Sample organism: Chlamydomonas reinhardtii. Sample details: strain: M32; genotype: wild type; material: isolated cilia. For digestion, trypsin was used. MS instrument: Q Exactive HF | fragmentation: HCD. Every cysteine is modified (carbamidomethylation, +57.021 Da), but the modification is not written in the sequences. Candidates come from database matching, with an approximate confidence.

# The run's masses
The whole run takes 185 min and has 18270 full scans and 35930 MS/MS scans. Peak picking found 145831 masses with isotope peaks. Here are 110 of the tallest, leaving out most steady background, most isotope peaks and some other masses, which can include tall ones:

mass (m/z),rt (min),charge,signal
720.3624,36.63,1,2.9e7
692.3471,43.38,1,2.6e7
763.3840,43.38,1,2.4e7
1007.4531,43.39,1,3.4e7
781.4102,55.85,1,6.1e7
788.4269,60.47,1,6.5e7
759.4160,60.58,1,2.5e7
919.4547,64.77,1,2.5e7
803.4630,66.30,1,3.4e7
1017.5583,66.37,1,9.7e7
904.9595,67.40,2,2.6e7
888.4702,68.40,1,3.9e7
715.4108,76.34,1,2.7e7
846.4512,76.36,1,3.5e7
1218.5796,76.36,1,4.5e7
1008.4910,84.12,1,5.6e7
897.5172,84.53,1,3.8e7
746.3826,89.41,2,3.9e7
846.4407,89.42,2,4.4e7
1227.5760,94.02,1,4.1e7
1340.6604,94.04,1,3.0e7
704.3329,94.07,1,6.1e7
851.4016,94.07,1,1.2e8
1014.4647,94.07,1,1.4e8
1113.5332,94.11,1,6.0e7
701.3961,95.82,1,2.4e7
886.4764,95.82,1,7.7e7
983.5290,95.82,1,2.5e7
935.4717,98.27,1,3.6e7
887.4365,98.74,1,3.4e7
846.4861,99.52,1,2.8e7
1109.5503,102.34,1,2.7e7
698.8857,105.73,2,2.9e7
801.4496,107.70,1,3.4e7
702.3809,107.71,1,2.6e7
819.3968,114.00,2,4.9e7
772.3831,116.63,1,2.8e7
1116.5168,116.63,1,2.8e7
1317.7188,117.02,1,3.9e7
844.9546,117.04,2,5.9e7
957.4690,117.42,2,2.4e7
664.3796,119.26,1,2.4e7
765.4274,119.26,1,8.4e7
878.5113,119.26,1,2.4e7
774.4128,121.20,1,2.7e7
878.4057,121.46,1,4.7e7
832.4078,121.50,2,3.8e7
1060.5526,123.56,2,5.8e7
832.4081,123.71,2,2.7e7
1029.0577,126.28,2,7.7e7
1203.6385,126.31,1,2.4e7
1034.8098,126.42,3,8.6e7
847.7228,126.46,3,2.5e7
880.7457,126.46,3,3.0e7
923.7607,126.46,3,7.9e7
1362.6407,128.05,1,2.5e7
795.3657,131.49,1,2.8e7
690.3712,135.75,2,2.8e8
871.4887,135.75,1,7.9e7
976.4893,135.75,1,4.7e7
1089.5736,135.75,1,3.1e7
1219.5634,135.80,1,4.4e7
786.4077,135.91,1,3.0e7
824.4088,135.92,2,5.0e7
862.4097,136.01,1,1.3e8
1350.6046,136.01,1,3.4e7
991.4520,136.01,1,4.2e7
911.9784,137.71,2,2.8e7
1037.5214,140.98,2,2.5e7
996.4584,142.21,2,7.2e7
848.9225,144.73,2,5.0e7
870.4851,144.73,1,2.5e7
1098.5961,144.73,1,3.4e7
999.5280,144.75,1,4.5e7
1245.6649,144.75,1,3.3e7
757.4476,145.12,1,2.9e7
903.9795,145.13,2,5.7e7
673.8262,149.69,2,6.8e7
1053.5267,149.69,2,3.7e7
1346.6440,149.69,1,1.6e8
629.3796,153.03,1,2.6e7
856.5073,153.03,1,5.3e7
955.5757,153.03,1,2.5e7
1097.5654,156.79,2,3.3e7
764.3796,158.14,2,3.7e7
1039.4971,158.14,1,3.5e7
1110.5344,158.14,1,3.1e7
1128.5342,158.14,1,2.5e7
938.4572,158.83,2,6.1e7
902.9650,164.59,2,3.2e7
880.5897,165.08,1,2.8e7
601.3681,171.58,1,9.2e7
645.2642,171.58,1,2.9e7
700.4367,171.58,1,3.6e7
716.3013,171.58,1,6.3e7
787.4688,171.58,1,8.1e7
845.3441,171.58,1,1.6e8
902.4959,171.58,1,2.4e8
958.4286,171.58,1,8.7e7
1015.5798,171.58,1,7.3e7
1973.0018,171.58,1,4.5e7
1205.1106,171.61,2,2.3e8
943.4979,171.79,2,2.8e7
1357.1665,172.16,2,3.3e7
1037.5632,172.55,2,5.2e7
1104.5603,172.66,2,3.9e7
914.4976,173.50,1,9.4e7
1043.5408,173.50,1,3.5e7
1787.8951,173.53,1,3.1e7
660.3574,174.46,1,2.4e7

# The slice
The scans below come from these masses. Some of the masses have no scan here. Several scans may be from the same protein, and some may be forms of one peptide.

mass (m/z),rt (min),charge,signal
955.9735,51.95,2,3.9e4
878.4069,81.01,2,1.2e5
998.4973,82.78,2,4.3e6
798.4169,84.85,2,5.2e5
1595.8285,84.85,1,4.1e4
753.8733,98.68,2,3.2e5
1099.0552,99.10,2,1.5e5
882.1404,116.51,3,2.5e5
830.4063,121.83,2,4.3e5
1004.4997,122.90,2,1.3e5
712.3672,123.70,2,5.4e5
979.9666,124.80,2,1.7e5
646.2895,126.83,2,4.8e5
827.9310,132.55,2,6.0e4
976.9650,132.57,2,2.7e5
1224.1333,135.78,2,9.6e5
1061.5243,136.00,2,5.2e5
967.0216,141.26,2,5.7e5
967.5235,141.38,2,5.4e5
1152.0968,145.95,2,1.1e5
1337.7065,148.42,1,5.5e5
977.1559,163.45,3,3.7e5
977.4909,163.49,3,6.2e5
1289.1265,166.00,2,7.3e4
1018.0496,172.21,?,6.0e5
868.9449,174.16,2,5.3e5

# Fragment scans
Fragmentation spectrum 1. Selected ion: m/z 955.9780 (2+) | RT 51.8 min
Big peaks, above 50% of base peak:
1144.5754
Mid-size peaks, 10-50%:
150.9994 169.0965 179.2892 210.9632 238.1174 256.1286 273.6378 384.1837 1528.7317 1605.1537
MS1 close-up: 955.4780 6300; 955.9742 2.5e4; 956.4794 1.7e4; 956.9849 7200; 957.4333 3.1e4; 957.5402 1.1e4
Match: PASQPASQPASQAASQAASR, probability 60%
Protein: Uncharacterized protein (CHLRE_01g019900v5, A0A2K3E5Z8), if the peptide is right
Interpreted peaks:
m/z 169.0965: b2
m/z 238.1174: b3-H2O
m/z 256.1286: b3
m/z 384.1837: b4
m/z 1144.5754: y12

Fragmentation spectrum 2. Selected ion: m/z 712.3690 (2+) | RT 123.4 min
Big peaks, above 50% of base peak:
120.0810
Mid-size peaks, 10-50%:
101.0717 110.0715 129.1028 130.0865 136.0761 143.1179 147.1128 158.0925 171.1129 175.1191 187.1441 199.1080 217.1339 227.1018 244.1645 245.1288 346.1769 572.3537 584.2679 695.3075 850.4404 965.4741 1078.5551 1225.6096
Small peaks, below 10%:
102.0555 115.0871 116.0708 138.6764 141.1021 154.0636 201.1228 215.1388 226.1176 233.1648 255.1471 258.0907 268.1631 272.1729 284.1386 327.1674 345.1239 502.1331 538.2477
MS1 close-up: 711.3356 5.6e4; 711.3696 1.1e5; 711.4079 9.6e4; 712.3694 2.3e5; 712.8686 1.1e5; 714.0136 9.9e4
Match: TPFLDYDAVQVR, probability 99%
Protein: EF-hand domain-containing protein (CHLRE_16g652400v5, A0A2K3CSY2)
Interpreted peaks:
m/z 101.0717: imm. Q
m/z 120.0810: imm. F
m/z 136.0761: imm. Y
m/z 158.0925: y1-NH3
m/z 171.1129: a2
m/z 175.1191: y1
m/z 199.1080: b2
m/z 217.1339: int PF-CO
m/z 245.1288: int PF
m/z 346.1769: b3
m/z 572.3537: y5
m/z 850.4404: y7
m/z 965.4741: y8
m/z 1078.5551: y9

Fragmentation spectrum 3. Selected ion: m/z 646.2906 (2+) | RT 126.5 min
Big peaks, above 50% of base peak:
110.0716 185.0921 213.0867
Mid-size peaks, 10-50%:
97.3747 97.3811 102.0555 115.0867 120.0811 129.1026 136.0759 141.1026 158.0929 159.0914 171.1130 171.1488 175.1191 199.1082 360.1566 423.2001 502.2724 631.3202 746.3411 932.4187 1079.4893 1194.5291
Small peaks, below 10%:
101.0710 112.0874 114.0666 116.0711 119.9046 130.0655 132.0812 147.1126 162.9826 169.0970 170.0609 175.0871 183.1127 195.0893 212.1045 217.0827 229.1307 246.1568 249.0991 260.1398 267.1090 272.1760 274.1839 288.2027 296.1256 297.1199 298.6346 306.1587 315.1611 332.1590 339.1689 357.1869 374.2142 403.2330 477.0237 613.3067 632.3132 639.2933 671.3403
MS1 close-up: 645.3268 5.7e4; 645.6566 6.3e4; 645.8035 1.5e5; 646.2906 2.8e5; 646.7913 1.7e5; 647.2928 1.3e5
Match: PDFWDEQGAAR, probability 99%
Protein: EF-hand domain-containing protein (CHLRE_16g652400v5, A0A2K3CSY2)
Interpreted peaks:
m/z 101.0710: imm. Q
m/z 102.0555: imm. E
m/z 112.0874: imm. R-NH3
m/z 120.0811: imm. F
m/z 158.0929: y1-NH3
m/z 159.0914: imm. W
m/z 175.1191: y1
m/z 185.0921: a2
m/z 213.0867: b2
m/z 229.1307: y2-NH3
m/z 246.1568: y2
m/z 332.1590: a3
m/z 357.1869: y4-NH3
m/z 360.1566: b3
m/z 374.2142: y4
m/z 502.2724: y5
m/z 613.3067: y6-H2O
m/z 631.3202: y6
m/z 746.3411: y7
m/z 932.4187: y8
m/z 1079.4893: y9
m/z 1194.5291: y10

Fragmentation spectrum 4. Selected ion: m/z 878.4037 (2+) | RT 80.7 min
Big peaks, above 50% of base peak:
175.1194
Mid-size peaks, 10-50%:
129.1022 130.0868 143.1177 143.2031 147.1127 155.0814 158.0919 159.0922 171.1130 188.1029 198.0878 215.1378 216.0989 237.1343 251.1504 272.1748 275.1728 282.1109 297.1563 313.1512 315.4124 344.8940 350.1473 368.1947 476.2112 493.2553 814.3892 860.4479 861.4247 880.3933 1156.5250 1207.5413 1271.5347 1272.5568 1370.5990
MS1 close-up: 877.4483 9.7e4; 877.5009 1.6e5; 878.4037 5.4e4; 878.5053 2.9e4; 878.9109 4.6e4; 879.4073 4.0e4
Match: AVNTVDFEATESTSER, probability 90%
Protein: EF-hand domain-containing protein (CHLRE_16g652400v5, A0A2K3CSY2)
Interpreted peaks:
m/z 143.1177: a2
m/z 158.0919: y1-NH3
m/z 171.1130: b2
m/z 175.1194: y1
m/z 188.1029: int NT-CO
m/z 198.0878: int NT-H2O
m/z 216.0989: int NT
m/z 368.1947: b4-H2O
m/z 880.3933: y8
m/z 1156.5250: y10
m/z 1271.5347: y11
m/z 1370.5990: y12

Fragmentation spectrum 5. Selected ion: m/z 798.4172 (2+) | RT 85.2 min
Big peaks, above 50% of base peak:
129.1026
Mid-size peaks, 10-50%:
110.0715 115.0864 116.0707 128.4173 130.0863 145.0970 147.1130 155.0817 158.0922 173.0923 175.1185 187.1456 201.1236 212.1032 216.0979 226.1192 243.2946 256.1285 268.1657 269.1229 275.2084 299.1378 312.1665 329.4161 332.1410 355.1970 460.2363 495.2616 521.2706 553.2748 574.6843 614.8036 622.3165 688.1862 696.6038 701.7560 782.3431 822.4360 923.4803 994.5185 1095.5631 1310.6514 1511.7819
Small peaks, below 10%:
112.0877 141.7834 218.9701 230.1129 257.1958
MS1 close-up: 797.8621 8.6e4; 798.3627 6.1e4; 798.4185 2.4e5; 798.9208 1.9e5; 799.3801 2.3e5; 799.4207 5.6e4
Match: ATLSQTATSLTSTTGR, probability 99%
Protein: Calponin-homology (CH) domain-containing protein (CHLRE_10g418150v5, A0A2K3D8Z6)
Interpreted peaks:
m/z 112.0877: imm. R-NH3
m/z 145.0970: a2
m/z 155.0817: b2-H2O
m/z 158.0922: y1-NH3
m/z 173.0923: b2
m/z 175.1185: y1
m/z 201.1236: int LS
m/z 212.1032: int QT-H2O
m/z 216.0979: int SQ
m/z 230.1129: int QT
m/z 268.1657: b3-H2O
m/z 355.1970: b4-H2O
m/z 521.2706: y5
m/z 622.3165: y6
m/z 822.4360: y8
m/z 923.4803: y9
m/z 994.5185: y10
m/z 1095.5631: y11
m/z 1310.6514: y13

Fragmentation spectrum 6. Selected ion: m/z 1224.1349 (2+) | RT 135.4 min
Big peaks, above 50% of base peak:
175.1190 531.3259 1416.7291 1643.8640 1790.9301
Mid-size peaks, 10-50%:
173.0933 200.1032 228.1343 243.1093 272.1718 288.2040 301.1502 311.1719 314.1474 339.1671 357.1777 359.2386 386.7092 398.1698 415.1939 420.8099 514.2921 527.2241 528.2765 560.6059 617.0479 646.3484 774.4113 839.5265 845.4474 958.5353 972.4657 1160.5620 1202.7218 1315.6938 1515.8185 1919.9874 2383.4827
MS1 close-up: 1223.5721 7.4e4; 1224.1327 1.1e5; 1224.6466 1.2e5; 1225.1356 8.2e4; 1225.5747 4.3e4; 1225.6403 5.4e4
Match: TAQNLEFGAVTTQQLAGADATALR, probability 99%
Protein: Calponin-homology (CH) domain-containing protein (CHLRE_10g418150v5, A0A2K3D8Z6)
Interpreted peaks:
m/z 173.0933: b2
m/z 175.1190: y1
m/z 200.1032: int AQ
m/z 228.1343: int NL
m/z 243.1093: int QN
m/z 288.2040: y2
m/z 301.1502: b3
m/z 314.1474: int AQN
m/z 339.1671: int NLE-H2O
m/z 357.1777: int NLE
m/z 359.2386: y3
m/z 398.1698: b4-NH3
m/z 415.1939: b4
m/z 514.2921: y5-NH3
m/z 528.2765: b5
m/z 531.3259: y5
m/z 646.3484: y6
m/z 774.4113: y8
m/z 845.4474: y9
m/z 958.5353: y10
m/z 1315.6938: y13
m/z 1416.7291: y14
m/z 1515.8185: y15
m/z 1643.8640: y17
m/z 1790.9301: y18
m/z 1919.9874: y19

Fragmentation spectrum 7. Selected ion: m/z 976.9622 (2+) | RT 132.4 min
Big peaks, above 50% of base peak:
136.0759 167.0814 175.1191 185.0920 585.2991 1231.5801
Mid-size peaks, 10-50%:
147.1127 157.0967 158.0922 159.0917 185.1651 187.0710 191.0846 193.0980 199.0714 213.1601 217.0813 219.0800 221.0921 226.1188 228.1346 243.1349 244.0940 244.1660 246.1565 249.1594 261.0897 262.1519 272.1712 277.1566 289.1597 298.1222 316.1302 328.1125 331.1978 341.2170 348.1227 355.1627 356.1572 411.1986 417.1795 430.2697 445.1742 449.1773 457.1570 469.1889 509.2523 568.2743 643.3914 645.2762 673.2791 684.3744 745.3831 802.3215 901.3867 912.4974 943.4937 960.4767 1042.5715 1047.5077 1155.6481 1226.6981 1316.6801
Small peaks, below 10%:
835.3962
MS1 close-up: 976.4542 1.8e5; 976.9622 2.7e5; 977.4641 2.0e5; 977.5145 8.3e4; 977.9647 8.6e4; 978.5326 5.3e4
Match: GYTDAEGLVSFEVPPESR, probability 90%
Protein: EF-hand domain-containing protein (CHLRE_16g652400v5, A0A2K3CSY2)
Interpreted peaks:
m/z 136.0759: imm. Y
m/z 158.0922: y1-NH3
m/z 175.1191: y1
m/z 193.0980: a2
m/z 221.0921: b2
m/z 262.1519: y2
m/z 568.2743: y5-NH3
m/z 585.2991: y5
m/z 684.3744: y6
m/z 960.4767: y8
m/z 1047.5077: y9
m/z 1316.6801: y12

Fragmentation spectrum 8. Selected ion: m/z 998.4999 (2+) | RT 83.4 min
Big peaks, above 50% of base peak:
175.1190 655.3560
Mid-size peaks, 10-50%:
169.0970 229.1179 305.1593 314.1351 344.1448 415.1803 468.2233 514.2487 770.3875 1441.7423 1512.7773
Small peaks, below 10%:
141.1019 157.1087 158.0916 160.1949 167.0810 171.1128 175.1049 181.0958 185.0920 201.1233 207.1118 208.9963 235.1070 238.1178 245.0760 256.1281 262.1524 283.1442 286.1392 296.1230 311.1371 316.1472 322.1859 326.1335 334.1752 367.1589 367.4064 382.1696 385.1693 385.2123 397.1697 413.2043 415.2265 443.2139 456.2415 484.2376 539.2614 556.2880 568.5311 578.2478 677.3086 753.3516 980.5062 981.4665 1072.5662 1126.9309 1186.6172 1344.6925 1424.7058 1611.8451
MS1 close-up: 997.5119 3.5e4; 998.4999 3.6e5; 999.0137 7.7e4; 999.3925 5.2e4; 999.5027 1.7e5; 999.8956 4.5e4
Match: APSEVAPASGGPASAVGSAAVSR, probability 90%
Protein: Uncharacterized protein (CHLRE_01g019900v5, A0A2K3E5Z8)
Interpreted peaks:
m/z 141.1019: a2
m/z 157.1087: y1-H2O
m/z 158.0916: y1-NH3
m/z 169.0970: b2
m/z 175.1190: y1
m/z 238.1178: b3-H2O
m/z 256.1281: b3
m/z 262.1524: y2
m/z 296.1230: int PSE-H2O
m/z 314.1351: int PSE
m/z 367.1589: b4-H2O
m/z 385.1693: b4
m/z 413.2043: int PSEV
m/z 415.2265: y4-NH3
m/z 484.2376: b5
m/z 556.2880: y13-H2O²⁺
m/z 1072.5662: y12
m/z 1186.6172: y14
m/z 1344.6925: y16
m/z 1424.7058: y17-NH3
m/z 1441.7423: y17
m/z 1512.7773: y18
m/z 1611.8451: y19

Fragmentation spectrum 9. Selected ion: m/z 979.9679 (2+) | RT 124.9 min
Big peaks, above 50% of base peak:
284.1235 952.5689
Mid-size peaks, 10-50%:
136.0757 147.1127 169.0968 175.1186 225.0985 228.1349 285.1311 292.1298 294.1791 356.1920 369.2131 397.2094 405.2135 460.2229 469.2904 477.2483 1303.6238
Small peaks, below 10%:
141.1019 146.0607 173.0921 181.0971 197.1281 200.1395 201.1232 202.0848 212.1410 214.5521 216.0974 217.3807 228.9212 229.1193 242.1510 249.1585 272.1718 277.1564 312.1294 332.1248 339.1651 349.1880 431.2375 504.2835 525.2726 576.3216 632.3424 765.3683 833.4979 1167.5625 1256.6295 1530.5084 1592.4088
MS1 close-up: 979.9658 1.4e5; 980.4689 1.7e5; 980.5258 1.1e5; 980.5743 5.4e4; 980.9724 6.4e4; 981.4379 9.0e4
Match: PADIQMHSFANAASSHFK, probability 90%
Protein: Calponin-homology (CH) domain-containing protein (CHLRE_10g418150v5, A0A2K3D8Z6)
Interpreted peaks:
m/z 141.1019: a2
m/z 147.1127: y1
m/z 169.0968: b2
m/z 277.1564: y2-NH3
m/z 284.1235: b3
m/z 294.1791: y2
m/z 312.1294: int SSH
m/z 369.2131: a4
m/z 397.2094: b4
m/z 431.2375: y3
m/z 525.2726: b5
m/z 1303.6238: y12

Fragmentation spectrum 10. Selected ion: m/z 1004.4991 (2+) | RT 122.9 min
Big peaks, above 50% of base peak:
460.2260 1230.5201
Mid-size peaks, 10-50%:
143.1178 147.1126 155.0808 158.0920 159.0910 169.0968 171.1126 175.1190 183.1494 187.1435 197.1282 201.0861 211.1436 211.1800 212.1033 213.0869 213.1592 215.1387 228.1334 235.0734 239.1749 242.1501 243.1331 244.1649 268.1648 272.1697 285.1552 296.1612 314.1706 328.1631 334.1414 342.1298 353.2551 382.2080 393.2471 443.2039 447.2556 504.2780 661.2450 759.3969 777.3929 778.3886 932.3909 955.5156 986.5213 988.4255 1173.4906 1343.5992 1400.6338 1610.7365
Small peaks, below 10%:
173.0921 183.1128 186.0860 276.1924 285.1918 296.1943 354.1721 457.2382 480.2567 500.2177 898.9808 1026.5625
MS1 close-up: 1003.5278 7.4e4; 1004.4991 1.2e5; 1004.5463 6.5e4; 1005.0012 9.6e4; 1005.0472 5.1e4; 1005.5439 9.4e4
Match: GLGLGPLGLGGQGGGGGAGDGGGGGR, probability 90%
Protein: Cilia- and flagella-associated protein 157 (CHLRE_08g358528v5, A0A2K3DG57)
Interpreted peaks:
m/z 143.1178: a2
m/z 158.0920: y1-NH3
m/z 171.1126: b2
m/z 175.1190: y1
m/z 186.0860: int GGA
m/z 228.1334: b3
m/z 268.1648: int LGP
m/z 285.1552: int GLGG
m/z 443.2039: y6-NH3
m/z 460.2260: y6
m/z 988.4255: y14
m/z 1173.4906: y16
m/z 1230.5201: y17
m/z 1343.5992: y18
m/z 1400.6338: y19
m/z 1610.7365: y21

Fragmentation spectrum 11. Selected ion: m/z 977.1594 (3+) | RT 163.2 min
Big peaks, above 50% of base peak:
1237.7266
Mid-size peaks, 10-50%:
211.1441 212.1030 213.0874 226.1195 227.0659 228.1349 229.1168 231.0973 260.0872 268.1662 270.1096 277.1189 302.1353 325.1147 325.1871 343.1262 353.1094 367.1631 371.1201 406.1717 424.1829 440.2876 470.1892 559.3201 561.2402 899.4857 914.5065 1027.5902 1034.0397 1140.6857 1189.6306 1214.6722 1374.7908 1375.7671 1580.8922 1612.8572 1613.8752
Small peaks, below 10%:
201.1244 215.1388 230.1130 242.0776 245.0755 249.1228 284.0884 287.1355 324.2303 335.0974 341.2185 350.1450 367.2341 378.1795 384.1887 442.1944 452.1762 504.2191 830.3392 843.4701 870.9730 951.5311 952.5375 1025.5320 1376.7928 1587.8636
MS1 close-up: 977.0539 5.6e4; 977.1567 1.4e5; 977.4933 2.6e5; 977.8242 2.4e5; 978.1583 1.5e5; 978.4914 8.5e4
Match: EDGSVEFVGPDGPGPDHPLLANAVAALER, probability 90%
Protein: Uncharacterized protein (CHLRE_01g019900v5, A0A2K3E5Z8)
Interpreted peaks:
m/z 212.1030: int GPG
m/z 227.0659: b2-H2O
m/z 242.0776: int DGS-H2O
m/z 245.0755: b2
m/z 260.0872: int DGS
m/z 270.1096: int GPD
m/z 284.0884: b3-H2O
m/z 287.1355: y2-NH3
m/z 324.2303: int PLL
m/z 350.1450: int PDH
m/z 367.1631: int PDGP
m/z 371.1201: b4-H2O
m/z 424.1829: int PDGPG
m/z 470.1892: b5-H2O
m/z 504.2191: int PGPDH
m/z 559.3201: y5
m/z 843.4701: y8
m/z 870.9730: y17²⁺
m/z 899.4857: y18²⁺
m/z 914.5065: y9
m/z 1025.5320: y21-NH3²⁺
m/z 1027.5902: y10
m/z 1034.0397: y21²⁺
m/z 1237.7266: y12
m/z 1374.7908: y13

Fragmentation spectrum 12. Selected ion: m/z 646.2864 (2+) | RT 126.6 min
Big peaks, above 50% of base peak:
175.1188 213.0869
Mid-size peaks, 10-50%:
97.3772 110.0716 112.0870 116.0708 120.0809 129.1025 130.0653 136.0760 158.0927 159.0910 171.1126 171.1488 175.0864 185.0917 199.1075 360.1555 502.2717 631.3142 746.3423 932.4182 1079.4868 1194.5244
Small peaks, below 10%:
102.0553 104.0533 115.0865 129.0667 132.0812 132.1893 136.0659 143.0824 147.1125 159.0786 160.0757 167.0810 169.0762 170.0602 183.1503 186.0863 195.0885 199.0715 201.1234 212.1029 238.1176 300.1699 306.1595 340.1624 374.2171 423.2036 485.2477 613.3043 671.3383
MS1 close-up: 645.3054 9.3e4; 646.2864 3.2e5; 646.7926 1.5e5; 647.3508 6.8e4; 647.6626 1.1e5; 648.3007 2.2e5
The same precursor as scan 3 and at about the same time. Shared peaks include that scan's y1, y4, y5, y6, y7, y8, y9 and y10.
Match: PDFWDEQGAAR, probability 99%
Protein: EF-hand domain-containing protein (CHLRE_16g652400v5, A0A2K3CSY2)
Interpreted peaks:
m/z 102.0553: imm. E
m/z 112.0870: imm. R-NH3
m/z 115.0865: int AA-CO
m/z 120.0809: imm. F
m/z 129.0667: int GA
m/z 143.0824: int AA
m/z 158.0927: y1-NH3
m/z 159.0910: imm. W
m/z 175.1188: y1
m/z 185.0917: a2
m/z 186.0863: int QG
m/z 213.0869: b2
m/z 300.1699: y3-NH3
m/z 360.1555: b3
m/z 374.2171: y4
m/z 485.2477: y5-NH3
m/z 502.2717: y5
m/z 613.3043: y6-H2O
m/z 631.3142: y6
m/z 746.3423: y7
m/z 932.4182: y8
m/z 1079.4868: y9
m/z 1194.5244: y10

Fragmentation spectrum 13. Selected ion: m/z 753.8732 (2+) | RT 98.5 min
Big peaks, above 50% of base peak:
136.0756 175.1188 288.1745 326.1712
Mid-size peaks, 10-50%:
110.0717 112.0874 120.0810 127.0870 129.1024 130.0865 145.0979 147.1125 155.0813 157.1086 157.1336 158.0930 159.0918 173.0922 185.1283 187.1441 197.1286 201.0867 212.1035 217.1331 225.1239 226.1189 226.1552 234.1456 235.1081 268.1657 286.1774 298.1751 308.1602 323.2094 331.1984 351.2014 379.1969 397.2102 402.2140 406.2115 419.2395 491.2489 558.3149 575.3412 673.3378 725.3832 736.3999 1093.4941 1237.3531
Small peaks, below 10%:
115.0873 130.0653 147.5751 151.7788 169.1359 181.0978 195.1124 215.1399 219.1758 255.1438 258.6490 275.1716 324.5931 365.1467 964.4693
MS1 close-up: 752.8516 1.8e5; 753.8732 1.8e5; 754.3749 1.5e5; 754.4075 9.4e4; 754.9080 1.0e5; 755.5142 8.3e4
Match: (pyro)-QLTAEYQDRPFR, probability 95%
Protein: EF-hand domain-containing protein (CHLRE_16g652400v5, A0A2K3CSY2)
Interpreted peaks:
m/z 112.0874: imm. R-NH3
m/z 120.0810: imm. F
m/z 136.0756: imm. Y
m/z 157.1086: y1-H2O
m/z 158.0930: y1-NH3
m/z 175.1188: y1
m/z 197.1286: a2
m/z 225.1239: b2
m/z 268.1657: int LTA-H2O
m/z 286.1774: int LTA
m/z 298.1751: a3
m/z 308.1602: b3-H2O
m/z 326.1712: b3
m/z 379.1969: b4-H2O
m/z 397.2102: b4
m/z 402.2140: y3-NH3
m/z 419.2395: y3
m/z 491.2489: y7²⁺
m/z 558.3149: y4-NH3
m/z 575.3412: y4
m/z 673.3378: y5-NH3
m/z 964.4693: y7-NH3

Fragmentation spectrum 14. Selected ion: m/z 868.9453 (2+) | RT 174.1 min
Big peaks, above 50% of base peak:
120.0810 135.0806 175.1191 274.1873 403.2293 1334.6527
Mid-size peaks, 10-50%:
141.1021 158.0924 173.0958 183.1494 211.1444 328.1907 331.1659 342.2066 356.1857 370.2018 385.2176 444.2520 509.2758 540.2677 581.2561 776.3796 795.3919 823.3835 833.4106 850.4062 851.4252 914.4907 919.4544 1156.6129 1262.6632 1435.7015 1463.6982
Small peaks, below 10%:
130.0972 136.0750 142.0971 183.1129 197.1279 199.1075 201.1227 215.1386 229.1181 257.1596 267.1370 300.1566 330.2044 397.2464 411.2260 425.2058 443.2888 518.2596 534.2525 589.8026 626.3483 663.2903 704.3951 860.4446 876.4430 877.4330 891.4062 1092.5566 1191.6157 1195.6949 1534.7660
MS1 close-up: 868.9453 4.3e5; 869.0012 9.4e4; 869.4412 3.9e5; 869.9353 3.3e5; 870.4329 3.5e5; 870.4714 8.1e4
Match: KTKDFEQQLTDIDR, probability 30%
Protein: Cilia- and flagella-associated protein 157 (CHLRE_08g358528v5, A0A2K3DG57), if the peptide is right
Interpreted peaks:
m/z 120.0810: imm. F
m/z 158.0924: y1-NH3
m/z 175.1191: y1
m/z 385.2176: y3-H2O
m/z 403.2293: y3
m/z 518.2596: y4
m/z 860.4446: y7
m/z 877.4330: b7
m/z 1334.6527: b11

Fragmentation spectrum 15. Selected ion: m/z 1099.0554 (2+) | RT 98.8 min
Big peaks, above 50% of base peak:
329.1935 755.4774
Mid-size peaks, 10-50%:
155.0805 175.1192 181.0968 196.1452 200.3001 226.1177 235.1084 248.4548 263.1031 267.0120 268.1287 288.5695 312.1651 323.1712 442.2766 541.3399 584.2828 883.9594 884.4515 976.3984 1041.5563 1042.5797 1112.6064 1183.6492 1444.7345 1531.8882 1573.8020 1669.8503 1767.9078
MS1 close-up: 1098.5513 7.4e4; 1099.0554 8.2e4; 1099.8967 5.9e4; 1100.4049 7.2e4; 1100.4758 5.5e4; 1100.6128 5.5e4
Match: SGSPTPPGASSSAAGGGDITVLPGR selected as M+1, probability 90%
Protein: Cilia- and flagella-associated protein 157 (CHLRE_08g358528v5, A0A2K3DG57)
Interpreted peaks:
m/z 155.0805: int PG
m/z 175.1192: y1
m/z 226.1177: int PGA
m/z 312.1651: y3-NH3
m/z 323.1712: int PPGA
m/z 329.1935: y3
m/z 442.2766: y4
m/z 541.3399: y5
m/z 755.4774: y7
m/z 883.9594: y20²⁺
m/z 1112.6064: y12
m/z 1183.6492: y13
m/z 1444.7345: y16
m/z 1669.8503: y19

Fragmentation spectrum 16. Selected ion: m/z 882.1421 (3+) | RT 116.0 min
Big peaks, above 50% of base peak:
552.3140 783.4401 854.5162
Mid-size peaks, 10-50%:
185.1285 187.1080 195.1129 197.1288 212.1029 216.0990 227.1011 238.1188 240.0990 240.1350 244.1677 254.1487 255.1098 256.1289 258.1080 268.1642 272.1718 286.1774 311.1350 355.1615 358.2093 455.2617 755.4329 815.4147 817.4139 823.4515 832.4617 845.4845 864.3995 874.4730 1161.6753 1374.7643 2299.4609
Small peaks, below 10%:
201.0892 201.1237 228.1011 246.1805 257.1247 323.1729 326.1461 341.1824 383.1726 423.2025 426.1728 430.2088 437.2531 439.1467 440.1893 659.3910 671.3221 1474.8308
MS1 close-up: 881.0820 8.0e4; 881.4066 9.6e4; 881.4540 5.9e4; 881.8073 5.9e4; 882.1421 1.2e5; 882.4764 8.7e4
Match: SVGNTAEQQAALVGGVGMKPPVPPPGGK selected as M+1, probability 55%
Protein: Uncharacterized protein (CHLRE_01g019900v5, A0A2K3E5Z8), if the peptide is right
Interpreted peaks:
m/z 187.1080: b2
m/z 212.1029: int PGG
m/z 341.1824: y4-NH3
m/z 358.2093: y4
m/z 455.2617: y5
m/z 552.3140: y6
m/z 845.4845: y9
m/z 1374.7643: y15

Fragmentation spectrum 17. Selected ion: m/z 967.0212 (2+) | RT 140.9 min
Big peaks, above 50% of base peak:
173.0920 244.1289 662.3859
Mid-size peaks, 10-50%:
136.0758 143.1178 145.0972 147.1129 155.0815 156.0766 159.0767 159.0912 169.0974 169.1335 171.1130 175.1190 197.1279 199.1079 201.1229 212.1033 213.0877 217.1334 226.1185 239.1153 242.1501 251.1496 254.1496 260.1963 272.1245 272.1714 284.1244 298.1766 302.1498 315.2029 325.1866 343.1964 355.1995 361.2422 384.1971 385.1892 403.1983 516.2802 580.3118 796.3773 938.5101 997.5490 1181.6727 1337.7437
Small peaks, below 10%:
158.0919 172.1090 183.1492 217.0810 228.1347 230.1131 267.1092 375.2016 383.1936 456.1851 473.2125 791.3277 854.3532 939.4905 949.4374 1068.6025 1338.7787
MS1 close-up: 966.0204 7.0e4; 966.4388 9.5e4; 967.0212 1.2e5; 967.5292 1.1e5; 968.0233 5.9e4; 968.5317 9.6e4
Match: TAAVVLDSATGEGVPGFTLK, probability 90%
Protein: EF-hand domain-containing protein (CHLRE_16g652400v5, A0A2K3CSY2)
Interpreted peaks:
m/z 145.0972: a2
m/z 147.1129: y1
m/z 155.0815: b2-H2O
m/z 173.0920: b2
m/z 212.1033: int ATG-H2O
m/z 226.1185: b3-H2O
m/z 230.1131: int ATG
m/z 242.1501: int AAV
m/z 244.1289: b3
m/z 254.1496: int GVP
m/z 260.1963: y2
m/z 302.1498: int PGF
m/z 315.2029: a4
m/z 325.1866: b4-H2O
m/z 343.1964: b4
m/z 361.2422: y3
m/z 383.1936: int EGVP
m/z 403.1983: int PGFT
m/z 516.2802: int PGFTL
m/z 662.3859: y6

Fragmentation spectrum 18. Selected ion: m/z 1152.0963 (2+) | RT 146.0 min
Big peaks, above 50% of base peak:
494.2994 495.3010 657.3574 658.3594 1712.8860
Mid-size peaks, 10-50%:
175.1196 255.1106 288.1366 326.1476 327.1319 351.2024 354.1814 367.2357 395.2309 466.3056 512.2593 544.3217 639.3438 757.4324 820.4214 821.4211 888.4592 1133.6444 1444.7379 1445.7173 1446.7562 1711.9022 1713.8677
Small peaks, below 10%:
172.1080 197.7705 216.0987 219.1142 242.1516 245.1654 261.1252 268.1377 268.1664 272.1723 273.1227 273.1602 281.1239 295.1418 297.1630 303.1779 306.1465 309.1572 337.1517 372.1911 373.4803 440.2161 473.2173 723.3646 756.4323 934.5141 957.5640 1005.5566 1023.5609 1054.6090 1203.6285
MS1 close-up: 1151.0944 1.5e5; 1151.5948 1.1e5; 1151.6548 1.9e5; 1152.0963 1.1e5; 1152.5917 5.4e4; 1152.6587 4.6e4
Match: AFSAGGVPGLPGTGMLGTADQIQR selected as M+2, probability 90%
Protein: EF-hand domain-containing protein (CHLRE_16g652400v5, A0A2K3CSY2)
Interpreted peaks:
m/z 175.1196: y1
m/z 219.1142: b2
m/z 288.1366: b3-H2O
m/z 303.1779: y2
m/z 306.1465: b3
m/z 473.2173: b6-H2O
m/z 544.3217: y4
m/z 888.4592: y8
m/z 1444.7379: y14
m/z 1711.9022: y17

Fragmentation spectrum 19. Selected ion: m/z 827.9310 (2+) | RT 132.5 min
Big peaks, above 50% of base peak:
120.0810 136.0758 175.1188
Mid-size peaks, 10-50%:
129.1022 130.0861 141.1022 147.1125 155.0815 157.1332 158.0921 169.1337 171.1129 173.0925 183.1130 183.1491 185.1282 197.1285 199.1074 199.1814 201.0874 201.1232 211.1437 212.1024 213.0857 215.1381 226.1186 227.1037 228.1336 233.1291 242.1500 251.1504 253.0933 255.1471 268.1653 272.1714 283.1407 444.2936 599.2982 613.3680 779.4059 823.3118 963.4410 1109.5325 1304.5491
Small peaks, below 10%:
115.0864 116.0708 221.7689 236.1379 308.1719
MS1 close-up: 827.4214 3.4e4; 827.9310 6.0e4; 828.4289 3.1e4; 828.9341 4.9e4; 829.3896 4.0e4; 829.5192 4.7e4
Match: unassigned

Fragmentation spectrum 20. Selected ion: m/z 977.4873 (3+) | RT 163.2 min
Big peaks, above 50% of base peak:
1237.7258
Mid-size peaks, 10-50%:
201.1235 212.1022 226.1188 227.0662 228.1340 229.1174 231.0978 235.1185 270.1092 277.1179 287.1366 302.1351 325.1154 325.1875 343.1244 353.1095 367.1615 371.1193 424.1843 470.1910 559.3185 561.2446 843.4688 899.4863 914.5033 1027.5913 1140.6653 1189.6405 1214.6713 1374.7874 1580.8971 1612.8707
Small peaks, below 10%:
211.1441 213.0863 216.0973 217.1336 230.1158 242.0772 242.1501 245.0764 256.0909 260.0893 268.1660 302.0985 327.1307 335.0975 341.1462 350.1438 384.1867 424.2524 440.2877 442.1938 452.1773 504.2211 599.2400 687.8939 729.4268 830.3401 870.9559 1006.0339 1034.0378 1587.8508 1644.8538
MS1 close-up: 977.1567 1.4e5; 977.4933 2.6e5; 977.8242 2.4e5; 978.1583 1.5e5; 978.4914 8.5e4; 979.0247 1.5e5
Match: EDGSVEFVGPDGPGPDHPLLANAVAALER selected as M+1, probability 90%
Protein: Uncharacterized protein (CHLRE_01g019900v5, A0A2K3E5Z8)
Interpreted peaks:
m/z 212.1022: int GPG
m/z 227.0662: b2-H2O
m/z 242.0772: int DGS-H2O
m/z 242.1501: int AVA
m/z 245.0764: b2
m/z 260.0893: int DGS
m/z 270.1092: int GPD
m/z 287.1366: y2-NH3
m/z 302.0985: b3
m/z 327.1307: int GPDG
m/z 350.1438: int PDH
m/z 367.1615: int PDGP
m/z 371.1193: b4-H2O
m/z 424.1843: int PDGPG
m/z 470.1910: b5-H2O
m/z 504.2211: int PGPDH
m/z 559.3185: y5
m/z 687.8939: y13²⁺
m/z 729.4268: y7
m/z 843.4688: y8
m/z 899.4863: y18²⁺
m/z 914.5033: y9
m/z 1027.5913: y10
m/z 1034.0378: y21²⁺
m/z 1140.6653: y11
m/z 1237.7258: y12
m/z 1374.7874: y13

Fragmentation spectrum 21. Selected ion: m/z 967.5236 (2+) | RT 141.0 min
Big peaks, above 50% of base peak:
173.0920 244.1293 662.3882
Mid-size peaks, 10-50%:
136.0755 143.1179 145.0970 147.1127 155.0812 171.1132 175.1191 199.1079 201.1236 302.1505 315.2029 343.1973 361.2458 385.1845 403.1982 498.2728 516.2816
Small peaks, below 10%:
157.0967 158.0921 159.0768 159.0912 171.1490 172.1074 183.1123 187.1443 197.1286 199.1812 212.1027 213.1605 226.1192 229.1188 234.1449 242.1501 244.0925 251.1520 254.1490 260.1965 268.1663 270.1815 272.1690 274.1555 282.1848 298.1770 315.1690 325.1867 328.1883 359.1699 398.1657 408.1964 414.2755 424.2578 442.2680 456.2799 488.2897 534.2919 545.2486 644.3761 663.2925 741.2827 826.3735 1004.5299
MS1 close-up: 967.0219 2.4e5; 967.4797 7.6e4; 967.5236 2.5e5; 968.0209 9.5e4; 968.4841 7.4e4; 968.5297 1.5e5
Match: TAAVVLDSATGEGVPGFTLK selected as M+1, probability 90%
Protein: EF-hand domain-containing protein (CHLRE_16g652400v5, A0A2K3CSY2)
Interpreted peaks:
m/z 143.1179: int AV-CO
m/z 145.0970: a2
m/z 147.1127: y1
m/z 155.0812: b2-H2O
m/z 157.0967: int GV
m/z 159.0768: int SA
m/z 171.1132: int AV
m/z 173.0920: b2
m/z 197.1286: int VP
m/z 201.1236: int LD-CO
m/z 213.1605: int VL
m/z 226.1192: b3-H2O
m/z 229.1188: int LD
m/z 242.1501: int AAV
m/z 244.0925: int GEG
m/z 244.1293: b3
m/z 254.1490: int GVP
m/z 260.1965: y2
m/z 270.1815: int AVV
m/z 302.1505: int PGF
m/z 315.2029: a4
m/z 325.1867: b4-H2O
m/z 328.1883: int VLD
m/z 343.1973: b4
m/z 361.2458: y3
m/z 403.1982: int PGFT
m/z 424.2578: b5-H2O
m/z 442.2680: b5
m/z 516.2816: int PGFTL
m/z 644.3761: y6-H2O
m/z 662.3882: y6

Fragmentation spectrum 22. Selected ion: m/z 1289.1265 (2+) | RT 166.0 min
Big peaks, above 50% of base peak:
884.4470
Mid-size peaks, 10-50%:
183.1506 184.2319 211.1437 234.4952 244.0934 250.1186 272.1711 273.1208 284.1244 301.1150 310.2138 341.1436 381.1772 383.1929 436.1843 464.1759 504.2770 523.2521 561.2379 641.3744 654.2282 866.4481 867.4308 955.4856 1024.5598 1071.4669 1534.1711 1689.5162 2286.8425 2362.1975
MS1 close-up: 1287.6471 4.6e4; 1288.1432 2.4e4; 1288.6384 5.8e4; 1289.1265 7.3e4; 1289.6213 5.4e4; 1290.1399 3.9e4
Match: ADNYLENMPIVFVDAPPADAATNK selected as M+1, probability 50%; or ADNYLEN(deam)MPIVFVDAPPADAATNK, probability 5%
A deamidated peptide is hard to tell from a heavier isotope of the unmodified one.
Protein: Uncharacterized protein (CHLRE_01g019900v5, A0A2K3E5Z8), if the peptide is right
Interpreted peaks for the first candidate:
m/z 273.1208: a3
m/z 284.1244: int DAP
m/z 301.1150: b3
m/z 310.2138: int PIV
m/z 381.1772: int DAPP
m/z 383.1929: int VDAP
m/z 436.1843: a4
m/z 464.1759: b4
m/z 504.2770: y5
m/z 523.2521: int PPADAA
m/z 884.4470: y9
m/z 955.4856: y10

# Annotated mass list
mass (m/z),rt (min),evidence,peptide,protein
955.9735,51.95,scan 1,PASQPASQPASQAASQAASR (uncertain),"Uncharacterized protein (A0A2K3E5Z8), if the peptide is right"
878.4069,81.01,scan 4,AVNTVDFEATESTSER,EF-hand domain-containing protein (A0A2K3CSY2)
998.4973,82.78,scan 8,APSEVAPASGGPASAVGSAAVSR,Uncharacterized protein (A0A2K3E5Z8)
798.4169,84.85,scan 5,ATLSQTATSLTSTTGR,Calponin-homology (CH) domain-containing protein (A0A2K3D8Z6)
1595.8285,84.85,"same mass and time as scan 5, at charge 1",ATLSQTATSLTSTTGR,Calponin-homology (CH) domain-containing protein (A0A2K3D8Z6)
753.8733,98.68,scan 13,(pyro)-QLTAEYQDRPFR,EF-hand domain-containing protein (A0A2K3CSY2)
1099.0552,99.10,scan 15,SGSPTPPGASSSAAGGGDITVLPGR selected as M+1,Cilia- and flagella-associated protein 157 (A0A2K3DG57)
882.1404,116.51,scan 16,SVGNTAEQQAALVGGVGMKPPVPPPGGK selected as M+1 (uncertain),"Uncharacterized protein (A0A2K3E5Z8), if the peptide is right"
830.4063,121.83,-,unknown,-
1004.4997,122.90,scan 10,GLGLGPLGLGGQGGGGGAGDGGGGGR,Cilia- and flagella-associated protein 157 (A0A2K3DG57)
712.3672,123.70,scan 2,TPFLDYDAVQVR,EF-hand domain-containing protein (A0A2K3CSY2)
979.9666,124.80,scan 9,PADIQMHSFANAASSHFK,Calponin-homology (CH) domain-containing protein (A0A2K3D8Z6)
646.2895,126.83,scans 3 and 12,PDFWDEQGAAR,EF-hand domain-containing protein (A0A2K3CSY2)
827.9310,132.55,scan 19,unknown,-
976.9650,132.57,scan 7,GYTDAEGLVSFEVPPESR,EF-hand domain-containing protein (A0A2K3CSY2)
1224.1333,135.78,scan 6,TAQNLEFGAVTTQQLAGADATALR,Calponin-homology (CH) domain-containing protein (A0A2K3D8Z6)
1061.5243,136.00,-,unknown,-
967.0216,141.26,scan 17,TAAVVLDSATGEGVPGFTLK,EF-hand domain-containing protein (A0A2K3CSY2)
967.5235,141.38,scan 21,TAAVVLDSATGEGVPGFTLK selected as M+1,EF-hand domain-containing protein (A0A2K3CSY2)
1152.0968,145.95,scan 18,AFSAGGVPGLPGTGMLGTADQIQR selected as M+2,EF-hand domain-containing protein (A0A2K3CSY2)
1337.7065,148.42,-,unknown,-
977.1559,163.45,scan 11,EDGSVEFVGPDGPGPDHPLLANAVAALER,Uncharacterized protein (A0A2K3E5Z8)
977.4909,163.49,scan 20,EDGSVEFVGPDGPGPDHPLLANAVAALER selected as M+1,Uncharacterized protein (A0A2K3E5Z8)
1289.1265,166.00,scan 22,ADNYLENMPIVFVDAPPADAATNK selected as M+1 (uncertain),"Uncharacterized protein (A0A2K3E5Z8), if the peptide is right"
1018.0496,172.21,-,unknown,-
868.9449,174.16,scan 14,KTKDFEQQLTDIDR (only a guess),"Cilia- and flagella-associated protein 157 (A0A2K3DG57), if the peptide is right"

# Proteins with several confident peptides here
- Scans 2, 3, 4, 7, 12, 13, 17, 18 and 21: 7 peptides of EF-hand domain-containing protein (CHLRE_16g652400v5, A0A2K3CSY2). These scans cover residues 768-779, 875-892, 897-912, 932-951, 1518-1528, 2274-2297 and 2390-2401 of its 2863 residues.
- Scans 5, 6 and 9: 3 peptides of Calponin-homology (CH) domain-containing protein (CHLRE_10g418150v5, A0A2K3D8Z6). These scans cover residues 5-20, 83-100 and 191-214 of its 222 residues.
- Scans 8, 11 and 20: 2 peptides of Uncharacterized protein (CHLRE_01g019900v5, A0A2K3E5Z8). These scans cover residues 45-73 and 306-328 of its 799 residues. Scans 1, 16 and 22 may belong here too.
- Scans 10 and 15: 2 peptides of Cilia- and flagella-associated protein 157 (CHLRE_08g358528v5, A0A2K3DG57). These scans cover residues 398-422 and 450-475 of its 697 residues. Scan 14 may belong here too.